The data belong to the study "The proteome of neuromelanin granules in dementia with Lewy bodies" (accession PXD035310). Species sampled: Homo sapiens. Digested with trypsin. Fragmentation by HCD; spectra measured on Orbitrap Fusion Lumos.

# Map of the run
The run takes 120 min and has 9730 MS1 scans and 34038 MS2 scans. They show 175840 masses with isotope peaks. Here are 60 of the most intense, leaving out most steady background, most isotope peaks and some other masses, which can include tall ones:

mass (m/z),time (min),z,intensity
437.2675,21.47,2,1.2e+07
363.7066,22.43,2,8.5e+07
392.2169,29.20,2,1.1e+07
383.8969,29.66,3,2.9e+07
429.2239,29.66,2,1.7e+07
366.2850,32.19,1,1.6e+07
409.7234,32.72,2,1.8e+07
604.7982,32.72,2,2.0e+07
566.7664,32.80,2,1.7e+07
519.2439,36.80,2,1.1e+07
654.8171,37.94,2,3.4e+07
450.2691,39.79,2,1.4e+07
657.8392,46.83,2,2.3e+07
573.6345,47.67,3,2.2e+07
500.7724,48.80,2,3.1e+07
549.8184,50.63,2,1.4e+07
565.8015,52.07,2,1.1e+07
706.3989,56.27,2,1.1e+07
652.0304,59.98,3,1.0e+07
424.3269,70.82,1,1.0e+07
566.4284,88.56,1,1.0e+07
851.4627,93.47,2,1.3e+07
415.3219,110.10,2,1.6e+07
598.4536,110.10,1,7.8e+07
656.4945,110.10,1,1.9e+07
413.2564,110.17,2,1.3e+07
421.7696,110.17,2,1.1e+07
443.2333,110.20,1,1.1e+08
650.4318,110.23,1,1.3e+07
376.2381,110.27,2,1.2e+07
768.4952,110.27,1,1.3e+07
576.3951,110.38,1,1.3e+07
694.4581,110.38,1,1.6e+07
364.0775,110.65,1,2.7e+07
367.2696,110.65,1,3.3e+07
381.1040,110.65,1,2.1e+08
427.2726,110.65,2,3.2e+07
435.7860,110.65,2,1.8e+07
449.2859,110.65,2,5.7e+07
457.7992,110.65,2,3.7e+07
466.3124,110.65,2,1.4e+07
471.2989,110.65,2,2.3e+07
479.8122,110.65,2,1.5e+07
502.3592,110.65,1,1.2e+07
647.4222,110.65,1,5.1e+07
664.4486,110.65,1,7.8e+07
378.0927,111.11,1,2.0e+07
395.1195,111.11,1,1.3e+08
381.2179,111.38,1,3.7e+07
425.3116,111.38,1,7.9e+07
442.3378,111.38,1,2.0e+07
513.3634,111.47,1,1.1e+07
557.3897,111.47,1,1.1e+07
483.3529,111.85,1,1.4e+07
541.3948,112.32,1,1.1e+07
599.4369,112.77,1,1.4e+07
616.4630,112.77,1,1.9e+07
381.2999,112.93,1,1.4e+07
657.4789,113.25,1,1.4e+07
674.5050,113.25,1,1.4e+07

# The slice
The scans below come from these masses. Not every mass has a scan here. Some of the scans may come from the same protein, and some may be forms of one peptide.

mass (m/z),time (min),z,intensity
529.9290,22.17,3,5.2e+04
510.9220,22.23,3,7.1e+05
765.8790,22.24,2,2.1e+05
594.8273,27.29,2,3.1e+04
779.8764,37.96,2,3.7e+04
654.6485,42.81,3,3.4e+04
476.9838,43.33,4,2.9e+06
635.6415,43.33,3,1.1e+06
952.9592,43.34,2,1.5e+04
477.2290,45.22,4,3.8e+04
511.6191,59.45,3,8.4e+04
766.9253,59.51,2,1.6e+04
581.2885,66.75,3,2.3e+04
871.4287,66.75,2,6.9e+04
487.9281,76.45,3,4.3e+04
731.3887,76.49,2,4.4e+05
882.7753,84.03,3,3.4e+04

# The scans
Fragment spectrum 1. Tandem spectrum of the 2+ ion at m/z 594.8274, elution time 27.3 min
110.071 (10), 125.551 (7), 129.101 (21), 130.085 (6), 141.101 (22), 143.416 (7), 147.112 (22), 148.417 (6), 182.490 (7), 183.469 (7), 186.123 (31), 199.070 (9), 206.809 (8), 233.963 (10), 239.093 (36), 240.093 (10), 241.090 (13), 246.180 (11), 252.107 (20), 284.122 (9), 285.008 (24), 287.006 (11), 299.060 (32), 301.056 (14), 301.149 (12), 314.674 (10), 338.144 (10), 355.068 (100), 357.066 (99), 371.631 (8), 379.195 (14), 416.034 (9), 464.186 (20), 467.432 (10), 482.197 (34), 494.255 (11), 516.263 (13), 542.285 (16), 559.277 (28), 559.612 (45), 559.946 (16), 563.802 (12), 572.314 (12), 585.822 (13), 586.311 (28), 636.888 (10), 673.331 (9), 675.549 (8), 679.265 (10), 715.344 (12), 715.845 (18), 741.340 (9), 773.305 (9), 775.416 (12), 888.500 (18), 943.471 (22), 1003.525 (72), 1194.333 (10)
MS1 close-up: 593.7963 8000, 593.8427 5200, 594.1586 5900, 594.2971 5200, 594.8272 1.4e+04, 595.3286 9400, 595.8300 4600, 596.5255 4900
Assignments: 147.112: y1; 246.180: y2; 775.416: y7; 888.500: y8; 1003.525: y9; 186.123: b1; 301.149: b2; 943.471: b8; 129.101: y1-H2O; 130.085: y1-NH3; 284.122: b2-NH3; 585.822: p-H2O²⁺; 586.311: p-NH3²⁺
Ranked matches: {"(cam)-KDIEEASLVK": "toss-up", "K(cam)DIEEASLVK": "long shot"}
Protein: Neurofilament medium polypeptide (NEFM, P07197)

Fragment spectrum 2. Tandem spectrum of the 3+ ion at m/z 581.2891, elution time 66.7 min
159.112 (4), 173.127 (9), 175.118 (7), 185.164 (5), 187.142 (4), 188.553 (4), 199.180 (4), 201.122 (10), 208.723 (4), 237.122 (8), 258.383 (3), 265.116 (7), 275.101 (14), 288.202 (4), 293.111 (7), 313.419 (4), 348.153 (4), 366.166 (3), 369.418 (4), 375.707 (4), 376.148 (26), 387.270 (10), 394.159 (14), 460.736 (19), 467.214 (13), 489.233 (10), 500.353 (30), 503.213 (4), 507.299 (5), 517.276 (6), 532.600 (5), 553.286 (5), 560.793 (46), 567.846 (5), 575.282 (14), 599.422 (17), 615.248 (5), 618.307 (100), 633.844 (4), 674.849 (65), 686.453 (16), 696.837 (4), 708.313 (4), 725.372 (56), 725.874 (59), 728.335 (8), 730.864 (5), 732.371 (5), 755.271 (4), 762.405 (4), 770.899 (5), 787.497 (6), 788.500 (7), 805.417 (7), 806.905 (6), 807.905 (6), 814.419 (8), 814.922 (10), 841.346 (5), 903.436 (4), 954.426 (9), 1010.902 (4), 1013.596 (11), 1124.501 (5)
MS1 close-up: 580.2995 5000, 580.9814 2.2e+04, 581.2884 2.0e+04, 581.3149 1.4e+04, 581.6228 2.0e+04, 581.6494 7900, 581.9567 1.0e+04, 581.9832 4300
Assignments: 175.118: y1; 460.736: y8²⁺; 517.276: y9²⁺; 560.793: y10²⁺; 618.307: y11²⁺; 674.849: y12²⁺; 725.372: y13²⁺; 806.905: y14²⁺; 293.111: b2; 394.159: b3; 732.371: y6-NH3; 903.436: y8-NH3; 275.101: b2-H2O; 376.148: b3-H2O; 489.233: b4-H2O; 265.116: a2; 366.166: a3; 575.282: p-H2O³⁺; 173.127: SL-CO internal; 201.122: SL internal; 725.874: y13²⁺ isotope
Ranked matches: {"(ac)-SYTLDSLGNPSAYRR": "near certain"}
Protein: Neurofilament medium polypeptide (NEFM, P07197)

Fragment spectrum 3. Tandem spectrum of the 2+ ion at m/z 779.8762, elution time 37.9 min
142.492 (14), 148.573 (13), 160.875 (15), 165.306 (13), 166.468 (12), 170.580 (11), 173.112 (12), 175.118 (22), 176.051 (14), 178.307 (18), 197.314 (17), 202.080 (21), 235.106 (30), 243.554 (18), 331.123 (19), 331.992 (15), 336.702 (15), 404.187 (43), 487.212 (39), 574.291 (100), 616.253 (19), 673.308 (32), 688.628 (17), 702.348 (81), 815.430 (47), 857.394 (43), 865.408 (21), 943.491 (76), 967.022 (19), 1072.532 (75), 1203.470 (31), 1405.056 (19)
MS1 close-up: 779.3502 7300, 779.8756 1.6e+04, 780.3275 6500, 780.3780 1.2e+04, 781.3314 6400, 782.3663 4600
Assignments: 175.118: y1; 404.187: y3; 574.291: y5; 702.348: y6; 815.430: y7; 943.491: y8; 1072.532: y9; 202.080: b2; 331.123: b3; 487.212: b4; 616.253: b5; 857.394: b7
Ranked matches: {"SNEK(fo)EQLQGLNDR": "very likely"}
Protein: Neurofilament medium polypeptide (NEFM, P07197)

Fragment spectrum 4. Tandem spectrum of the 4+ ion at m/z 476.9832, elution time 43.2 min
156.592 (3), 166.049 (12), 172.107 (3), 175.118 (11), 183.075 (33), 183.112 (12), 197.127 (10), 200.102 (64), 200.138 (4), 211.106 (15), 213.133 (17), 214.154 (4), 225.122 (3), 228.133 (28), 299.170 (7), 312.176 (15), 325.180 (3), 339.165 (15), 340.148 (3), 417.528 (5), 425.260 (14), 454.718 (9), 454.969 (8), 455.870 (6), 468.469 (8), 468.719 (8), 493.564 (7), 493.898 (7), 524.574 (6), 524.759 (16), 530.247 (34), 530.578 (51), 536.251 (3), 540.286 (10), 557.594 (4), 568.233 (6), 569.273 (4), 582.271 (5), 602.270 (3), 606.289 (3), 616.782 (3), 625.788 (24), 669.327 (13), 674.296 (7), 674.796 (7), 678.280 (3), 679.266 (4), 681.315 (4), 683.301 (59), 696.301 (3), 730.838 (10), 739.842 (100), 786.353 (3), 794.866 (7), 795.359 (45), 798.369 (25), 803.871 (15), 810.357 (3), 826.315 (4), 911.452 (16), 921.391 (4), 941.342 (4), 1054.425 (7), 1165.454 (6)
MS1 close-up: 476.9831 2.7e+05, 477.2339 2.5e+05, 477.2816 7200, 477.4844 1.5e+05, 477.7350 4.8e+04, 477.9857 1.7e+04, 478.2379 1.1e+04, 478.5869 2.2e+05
Assignments: 175.118: y1; 312.176: y2; 156.592: y2²⁺; 425.260: y3; 213.133: y3²⁺; 540.286: y4; 669.327: y5; 798.369: y6; 911.452: y7; 524.759: y8²⁺; 582.271: y9²⁺; 625.788: y10²⁺; 417.528: y10³⁺; 683.301: y11²⁺; 455.870: y11³⁺; 739.842: y12²⁺; 493.564: y12³⁺; 803.871: y13²⁺; 536.251: y13³⁺; 569.273: y14³⁺; 200.102: b2; 299.170: b3; 616.782: y10-H2O²⁺; 674.296: y11-H2O²⁺; 730.838: y12-H2O²⁺; 794.866: y13-H2O²⁺; 795.359: y13-NH3²⁺; 183.075: b2-NH3; 674.796: b12-NH3²⁺; 172.107: a2; 200.138: QV-CO internal; 228.133: QV internal; 493.898: y12³⁺ isotope
Ranked matches: {"AQVQLDSDHLEEDIHR": "near certain"}
Protein: Neurofilament medium polypeptide (NEFM, P07197)

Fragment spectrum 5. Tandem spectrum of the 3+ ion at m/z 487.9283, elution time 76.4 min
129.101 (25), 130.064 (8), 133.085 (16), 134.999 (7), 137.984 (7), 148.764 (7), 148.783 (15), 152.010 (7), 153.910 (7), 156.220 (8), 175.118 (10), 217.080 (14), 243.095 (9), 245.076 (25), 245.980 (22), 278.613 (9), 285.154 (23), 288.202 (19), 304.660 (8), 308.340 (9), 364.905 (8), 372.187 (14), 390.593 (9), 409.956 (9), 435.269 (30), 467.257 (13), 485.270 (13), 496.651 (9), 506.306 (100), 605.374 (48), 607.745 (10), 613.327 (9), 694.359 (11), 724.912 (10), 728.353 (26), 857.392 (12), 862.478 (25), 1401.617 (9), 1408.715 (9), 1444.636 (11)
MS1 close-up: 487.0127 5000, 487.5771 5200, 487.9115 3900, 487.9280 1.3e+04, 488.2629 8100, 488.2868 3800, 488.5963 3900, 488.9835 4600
Assignments: 175.118: y1; 288.202: y2; 435.269: y3; 506.306: y4; 605.374: y5; 285.154: b2; 372.187: b3; 485.270: b4; 613.327: b5; 728.353: b6; 857.392: b7; 467.257: b4-H2O; 129.101: a1; 217.080: DE-CO internal; 245.076: DE internal
Ranked matches: {"(cam)-VQSLQDEVAFLR": "likely"}
Protein: Neurofilament medium polypeptide (NEFM, P07197), if the peptide is right

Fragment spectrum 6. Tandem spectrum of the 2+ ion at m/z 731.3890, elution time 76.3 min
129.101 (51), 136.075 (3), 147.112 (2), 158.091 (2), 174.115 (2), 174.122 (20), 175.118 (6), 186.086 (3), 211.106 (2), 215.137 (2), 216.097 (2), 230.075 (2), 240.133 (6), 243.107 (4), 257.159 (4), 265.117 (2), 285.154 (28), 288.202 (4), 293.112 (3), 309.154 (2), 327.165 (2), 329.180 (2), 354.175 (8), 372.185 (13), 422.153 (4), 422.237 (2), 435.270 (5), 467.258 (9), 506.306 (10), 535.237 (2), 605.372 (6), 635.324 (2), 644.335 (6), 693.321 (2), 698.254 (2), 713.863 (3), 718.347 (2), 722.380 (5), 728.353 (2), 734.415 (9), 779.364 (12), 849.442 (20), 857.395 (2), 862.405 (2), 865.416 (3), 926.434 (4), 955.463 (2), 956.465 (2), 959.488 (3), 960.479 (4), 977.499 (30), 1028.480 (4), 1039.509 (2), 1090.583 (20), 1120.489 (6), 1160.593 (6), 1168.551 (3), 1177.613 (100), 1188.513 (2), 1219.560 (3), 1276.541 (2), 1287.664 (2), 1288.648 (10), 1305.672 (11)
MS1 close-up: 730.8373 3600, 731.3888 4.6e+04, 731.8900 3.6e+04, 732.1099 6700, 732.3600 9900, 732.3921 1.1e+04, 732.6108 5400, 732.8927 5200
Assignments: 175.118: y1; 288.202: y2; 435.270: y3; 506.306: y4; 605.372: y5; 734.415: y6; 849.442: y7; 977.499: y8; 1090.583: y9; 1177.613: y10; 1305.672: y11; 285.154: b2; 372.185: b3; 728.353: b6; 857.395: b7; 956.465: b8; 158.091: y1-NH3; 959.488: y8-H2O; 960.479: y8-NH3; 1160.593: y10-NH3; 1288.648: y11-NH3; 644.335: y11-H2O²⁺; 354.175: b3-H2O; 467.258: b4-H2O; 129.101: a1; 257.159: a2; 722.380: p-H2O²⁺; 216.097: QS internal; 329.180: QSL internal
Ranked matches: {"(cam)-VQSLQDEVAFLR": "very likely"}
Protein: Neurofilament medium polypeptide (NEFM, P07197)

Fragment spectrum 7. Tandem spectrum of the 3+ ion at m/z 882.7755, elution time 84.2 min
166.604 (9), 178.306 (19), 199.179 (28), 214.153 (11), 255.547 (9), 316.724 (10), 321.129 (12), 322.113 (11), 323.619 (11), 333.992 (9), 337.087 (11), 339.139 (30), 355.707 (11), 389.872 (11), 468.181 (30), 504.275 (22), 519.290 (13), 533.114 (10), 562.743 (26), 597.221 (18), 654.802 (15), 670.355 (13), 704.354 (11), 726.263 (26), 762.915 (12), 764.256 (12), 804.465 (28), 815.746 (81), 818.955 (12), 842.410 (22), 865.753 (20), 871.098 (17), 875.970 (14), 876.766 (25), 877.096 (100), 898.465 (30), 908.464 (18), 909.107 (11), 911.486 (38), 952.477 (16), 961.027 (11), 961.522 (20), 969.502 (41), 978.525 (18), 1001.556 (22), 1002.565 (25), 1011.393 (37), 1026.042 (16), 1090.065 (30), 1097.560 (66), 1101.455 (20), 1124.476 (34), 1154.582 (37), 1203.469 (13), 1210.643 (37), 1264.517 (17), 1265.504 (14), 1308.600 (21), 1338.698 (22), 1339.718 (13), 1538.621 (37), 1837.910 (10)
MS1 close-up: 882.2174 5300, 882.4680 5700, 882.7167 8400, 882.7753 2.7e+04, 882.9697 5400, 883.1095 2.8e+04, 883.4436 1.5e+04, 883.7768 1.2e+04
Assignments: 504.275: y4; 898.465: y7; 969.502: y8; 1097.560: y9; 1210.643: y10; 1338.698: y11; 875.970: y15²⁺; 911.486: y16²⁺; 961.027: y17²⁺; 1090.065: y19²⁺; 1154.582: y20²⁺; 815.746: y21³⁺; 339.139: b3; 468.181: b4; 597.221: b5; 726.263: b6; 1011.393: b9; 1124.476: b10; 562.743: b10²⁺; 1308.600: b12; 654.802: b12²⁺; 952.477: y8-NH3; 321.129: b3-H2O; 322.113: b3-NH3; 876.766: p-H2O³⁺; 877.096: p-NH3³⁺; 961.522: y17²⁺ isotope
Ranked matches: {"SNHEEEVADLLAQIQASH(cam)ITVER": "likely"}
Protein: Neurofilament medium polypeptide (NEFM, P07197), if the peptide is right

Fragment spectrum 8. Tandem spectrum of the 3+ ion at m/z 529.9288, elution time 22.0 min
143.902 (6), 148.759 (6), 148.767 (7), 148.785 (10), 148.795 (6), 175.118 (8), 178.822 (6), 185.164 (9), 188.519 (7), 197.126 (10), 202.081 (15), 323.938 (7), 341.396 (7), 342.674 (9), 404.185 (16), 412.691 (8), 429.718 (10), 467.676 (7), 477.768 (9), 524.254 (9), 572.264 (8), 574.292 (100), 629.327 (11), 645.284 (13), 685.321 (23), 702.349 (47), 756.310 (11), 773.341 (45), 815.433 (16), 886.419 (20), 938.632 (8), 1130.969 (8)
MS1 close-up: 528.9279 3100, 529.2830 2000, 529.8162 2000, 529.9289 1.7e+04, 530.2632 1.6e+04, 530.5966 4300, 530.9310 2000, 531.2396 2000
Assignments: 175.118: y1; 404.185: y3; 574.292: y5; 702.349: y6; 815.433: y7; 629.327: y10²⁺; 202.081: b2; 645.284: b5; 773.341: b6; 886.419: b7; 685.321: y6-NH3; 342.674: y6-H2O²⁺; 756.310: b6-NH3; 524.254: p-NH3³⁺; 572.264: EK(cam)EQ internal
Ranked matches: {"SNEK(cam)EQLQGLNDR": "toss-up", "SNEKE(cam)QLQGLNDR": "long shot"}
Protein: Neurofilament medium polypeptide (NEFM, P07197), if the peptide is right

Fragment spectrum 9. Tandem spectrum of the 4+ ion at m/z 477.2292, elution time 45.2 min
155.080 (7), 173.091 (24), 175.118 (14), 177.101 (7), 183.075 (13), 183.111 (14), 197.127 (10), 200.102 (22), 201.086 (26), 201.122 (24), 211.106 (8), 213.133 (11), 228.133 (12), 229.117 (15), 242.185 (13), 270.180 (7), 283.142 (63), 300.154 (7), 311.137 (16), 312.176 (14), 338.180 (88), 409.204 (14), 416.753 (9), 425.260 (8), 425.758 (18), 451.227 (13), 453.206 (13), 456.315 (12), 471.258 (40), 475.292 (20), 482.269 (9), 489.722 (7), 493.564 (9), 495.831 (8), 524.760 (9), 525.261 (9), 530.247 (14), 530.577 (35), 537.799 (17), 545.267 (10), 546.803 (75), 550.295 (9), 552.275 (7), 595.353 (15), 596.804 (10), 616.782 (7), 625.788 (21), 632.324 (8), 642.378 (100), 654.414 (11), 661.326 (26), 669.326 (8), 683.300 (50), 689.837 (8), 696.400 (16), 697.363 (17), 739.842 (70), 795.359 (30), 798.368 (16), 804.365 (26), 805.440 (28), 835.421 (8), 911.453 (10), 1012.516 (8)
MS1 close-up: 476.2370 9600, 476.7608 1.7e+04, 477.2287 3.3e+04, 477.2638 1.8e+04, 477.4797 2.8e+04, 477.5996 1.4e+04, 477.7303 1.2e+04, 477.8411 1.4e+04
Against scan 4, the neutral mass is about 0.98 Da heavier. The peaks in common include scan 4's y5, y6, y7, y8²⁺, y10²⁺, y11²⁺, y12²⁺ and y12³⁺. Moved by the same mass, divided by the ion's charge: scan 4's y13²⁺ to 804.365.
Assignments: 175.118: y1; 312.176: y2; 425.260: y3; 213.133: y3²⁺; 669.326: y5; 798.368: y6; 911.453: y7; 524.760: y8²⁺; 625.788: y10²⁺; 683.300: y11²⁺; 739.842: y12²⁺; 493.564: y12³⁺; 804.365: y13²⁺; 200.102: b2; 616.782: y10-H2O²⁺; 795.359: y13-H2O²⁺; 183.075: b2-NH3; 453.206: SDHL internal; 525.261: y8²⁺ isotope
Ranked matches: {"AQVQ(deam)LDSDHLEEDIHR": "toss-up", "AQ(deam)VQLDSDHLEEDIHR": "long shot"}
Protein: Neurofilament medium polypeptide (NEFM, P07197)

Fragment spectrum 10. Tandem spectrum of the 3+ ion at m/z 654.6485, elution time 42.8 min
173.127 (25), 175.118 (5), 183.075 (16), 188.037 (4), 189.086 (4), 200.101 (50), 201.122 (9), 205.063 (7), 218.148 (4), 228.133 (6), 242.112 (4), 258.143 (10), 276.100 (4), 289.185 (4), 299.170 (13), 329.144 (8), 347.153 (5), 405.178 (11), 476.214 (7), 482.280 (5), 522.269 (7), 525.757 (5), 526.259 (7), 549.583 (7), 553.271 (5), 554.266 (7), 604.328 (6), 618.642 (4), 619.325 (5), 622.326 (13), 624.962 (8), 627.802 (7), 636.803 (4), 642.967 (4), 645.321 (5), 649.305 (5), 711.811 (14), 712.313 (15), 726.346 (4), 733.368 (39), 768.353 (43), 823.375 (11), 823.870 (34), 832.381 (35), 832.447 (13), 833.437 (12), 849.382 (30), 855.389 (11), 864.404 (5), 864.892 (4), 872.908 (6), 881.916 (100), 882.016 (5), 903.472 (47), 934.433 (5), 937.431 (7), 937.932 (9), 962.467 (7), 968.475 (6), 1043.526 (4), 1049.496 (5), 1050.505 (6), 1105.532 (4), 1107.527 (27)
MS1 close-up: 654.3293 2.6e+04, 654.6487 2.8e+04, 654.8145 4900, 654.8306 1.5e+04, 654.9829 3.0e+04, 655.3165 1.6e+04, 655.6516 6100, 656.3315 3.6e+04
Against scan 4, the neutral mass is about 57.02 Da heavier. Recurring here: scan 4's b2, b3 and y1. Moved by the same mass, divided by the ion's charge: that scan's y3 to 482.280, y5 to 726.346, y6 to 855.389, y7 to 968.475, y8²⁺ to 553.271.
Assignments: 175.118: y1; 482.280: y3; 726.346: y5; 855.389: y6; 968.475: y7; 1105.532: y8; 553.271: y8²⁺; 711.811: y11²⁺; 768.353: y12²⁺; 832.381: y13²⁺; 881.916: y14²⁺; 200.101: b2; 299.170: b3; 1107.527: b10; 554.266: b10²⁺; 823.375: y13-H2O²⁺; 823.870: y13-NH3²⁺; 872.908: y14-H2O²⁺; 937.431: y15-NH3²⁺; 183.075: b2-NH3; 228.133: QV internal; 712.313: y11²⁺ isotope; 937.932: y15-NH3²⁺ isotope
Ranked matches: {"AQVQLDSDHLEEDIH(cam)R": "likely"}
Protein: Neurofilament medium polypeptide (NEFM, P07197), if the peptide is right

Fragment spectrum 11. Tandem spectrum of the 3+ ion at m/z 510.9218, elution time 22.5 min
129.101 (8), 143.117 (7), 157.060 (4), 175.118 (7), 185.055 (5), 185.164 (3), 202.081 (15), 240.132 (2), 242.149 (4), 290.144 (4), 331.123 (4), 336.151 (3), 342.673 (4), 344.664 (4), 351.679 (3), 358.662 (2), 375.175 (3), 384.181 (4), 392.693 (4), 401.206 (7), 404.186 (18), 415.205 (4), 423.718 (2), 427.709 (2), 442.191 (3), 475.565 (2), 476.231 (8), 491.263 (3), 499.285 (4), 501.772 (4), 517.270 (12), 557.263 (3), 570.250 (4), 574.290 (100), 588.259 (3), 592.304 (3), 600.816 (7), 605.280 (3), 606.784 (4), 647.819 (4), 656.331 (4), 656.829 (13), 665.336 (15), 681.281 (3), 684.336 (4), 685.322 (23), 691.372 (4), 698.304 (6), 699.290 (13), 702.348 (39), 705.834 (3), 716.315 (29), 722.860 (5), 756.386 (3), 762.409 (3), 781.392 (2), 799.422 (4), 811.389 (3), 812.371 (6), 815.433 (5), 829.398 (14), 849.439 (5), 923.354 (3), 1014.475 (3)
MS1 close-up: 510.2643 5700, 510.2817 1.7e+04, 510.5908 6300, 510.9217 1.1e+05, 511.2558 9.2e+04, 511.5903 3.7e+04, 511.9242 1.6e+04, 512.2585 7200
Compared with scan 3, the neutral mass is about 27.99 Da lighter. The peaks in common include that scan's b2, b3, y1, y3, y5, y6 and y7. Shifted by that mass: that scan's b5 to 588.259, b7 to 829.398.
Assignments: 175.118: y1; 290.144: y2; 404.186: y3; 517.270: y4; 574.290: y5; 702.348: y6; 351.679: y6²⁺; 815.433: y7; 600.816: y10²⁺; 665.336: y11²⁺; 202.081: b2; 331.123: b3; 588.259: b5; 716.315: b6; 358.662: b6²⁺; 829.398: b7; 415.205: b7²⁺; 1014.475: b9; 557.263: y5-NH3; 684.336: y6-H2O; 685.322: y6-NH3; 342.673: y6-H2O²⁺; 592.304: y10-NH3²⁺; 656.331: y11-H2O²⁺; 656.829: y11-NH3²⁺; 185.055: b2-NH3; 442.191: b4-NH3; 570.250: b5-H2O; 698.304: b6-H2O; 699.290: b6-NH3; 811.389: b7-H2O; 812.371: b7-NH3; 242.149: QL internal; 499.285: KEQL internal
Ranked matches: {"SNEKEQLQGLNDR": "near certain"}
Protein: Neurofilament medium polypeptide (NEFM, P07197)

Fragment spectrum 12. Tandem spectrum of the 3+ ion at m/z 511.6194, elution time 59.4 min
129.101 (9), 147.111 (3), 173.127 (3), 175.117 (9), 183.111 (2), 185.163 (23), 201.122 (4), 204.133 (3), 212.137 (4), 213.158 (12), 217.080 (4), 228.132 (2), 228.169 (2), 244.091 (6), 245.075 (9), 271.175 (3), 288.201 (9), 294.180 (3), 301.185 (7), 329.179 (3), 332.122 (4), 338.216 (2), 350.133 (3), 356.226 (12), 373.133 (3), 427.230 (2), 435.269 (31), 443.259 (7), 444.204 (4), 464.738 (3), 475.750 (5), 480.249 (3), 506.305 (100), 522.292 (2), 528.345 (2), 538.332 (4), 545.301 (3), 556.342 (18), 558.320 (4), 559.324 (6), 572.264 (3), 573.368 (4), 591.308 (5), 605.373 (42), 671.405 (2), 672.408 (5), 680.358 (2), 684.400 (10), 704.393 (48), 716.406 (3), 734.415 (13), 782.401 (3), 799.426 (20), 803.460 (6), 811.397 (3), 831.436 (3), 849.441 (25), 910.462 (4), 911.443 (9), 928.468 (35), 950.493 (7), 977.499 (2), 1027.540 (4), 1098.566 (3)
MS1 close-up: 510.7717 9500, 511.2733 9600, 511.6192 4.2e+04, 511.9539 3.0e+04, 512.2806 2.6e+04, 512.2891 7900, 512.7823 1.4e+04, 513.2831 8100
Compared with scan 6, this peptide measures about 71.07 Da heavier. Recurring here: that scan's y1, y2, y3, y4, y5, y6, y7 and y8. Shifted by that mass: scan 6's b2 to 356.226 (b3 here), b3 to 443.259 (b4 here), b6 to 799.426 (b7 here), b7 to 928.468 (b8 here), b8 to 1027.540 (b9 here).
Assignments: 175.117: y1; 288.201: y2; 435.269: y3; 506.305: y4; 605.373: y5; 734.415: y6; 849.441: y7; 977.499: y8; 228.169: b2; 356.226: b3; 443.259: b4; 556.342: b5; 684.400: b6; 799.426: b7; 928.468: b8; 464.738: b8²⁺; 1027.540: b9; 1098.566: b10; 271.175: y2-NH3; 716.406: y6-H2O; 831.436: y7-H2O; 480.249: y8-H2O²⁺; 338.216: b3-H2O; 538.332: b5-H2O; 782.401: b7-NH3; 910.462: b8-H2O; 911.443: b8-NH3; 528.345: a5; 173.127: SL-CO internal; 183.111: SL-H2O internal; 201.122: SL internal; 217.080: DE-CO internal; 228.132: VQ internal; 244.091: QD internal; 245.075: DE internal; 329.179: QSL internal; 373.133: QDE internal; 444.204: SLQD internal
Ranked matches: {"KVQSLQDEVAFLR": "near certain"}
Protein: Neurofilament medium polypeptide (NEFM, P07197)

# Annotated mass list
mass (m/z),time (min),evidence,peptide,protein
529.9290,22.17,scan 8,SNEK(cam)EQLQGLNDR (only a guess),"NEFM, if the peptide is right"
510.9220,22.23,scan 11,SNEKEQLQGLNDR,NEFM
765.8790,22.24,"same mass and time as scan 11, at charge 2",SNEKEQLQGLNDR,NEFM
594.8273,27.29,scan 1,(cam)-KDIEEASLVK (site uncertain),NEFM
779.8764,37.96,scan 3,SNEK(fo)EQLQGLNDR,NEFM
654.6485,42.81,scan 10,AQVQLDSDHLEEDIH(cam)R (uncertain),"NEFM, if the peptide is right"
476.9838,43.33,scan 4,AQVQLDSDHLEEDIHR,NEFM
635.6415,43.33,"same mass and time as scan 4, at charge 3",AQVQLDSDHLEEDIHR,NEFM
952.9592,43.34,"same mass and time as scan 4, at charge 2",AQVQLDSDHLEEDIHR,NEFM
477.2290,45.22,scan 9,AQVQ(deam)LDSDHLEEDIHR (site uncertain),NEFM
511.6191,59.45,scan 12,KVQSLQDEVAFLR,NEFM
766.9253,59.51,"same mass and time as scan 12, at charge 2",KVQSLQDEVAFLR,NEFM
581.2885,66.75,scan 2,(ac)-SYTLDSLGNPSAYRR,NEFM
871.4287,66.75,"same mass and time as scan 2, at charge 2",(ac)-SYTLDSLGNPSAYRR,NEFM
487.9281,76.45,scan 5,(cam)-VQSLQDEVAFLR (uncertain),"NEFM, if the peptide is right"
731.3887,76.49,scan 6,(cam)-VQSLQDEVAFLR,NEFM
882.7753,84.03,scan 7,SNHEEEVADLLAQIQASH(cam)ITVER (uncertain),"NEFM, if the peptide is right"

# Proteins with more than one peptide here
- Scans 1, 2, 3, 4, 6, 9, 11 and 12: 6 peptides of Neurofilament medium polypeptide (NEFM, P07197). These scans cover residues 2-16, 99-111, 169-184, 208-217 and 223-235 of its 916 residues. Scans 5, 7, 8 and 10 may belong here too.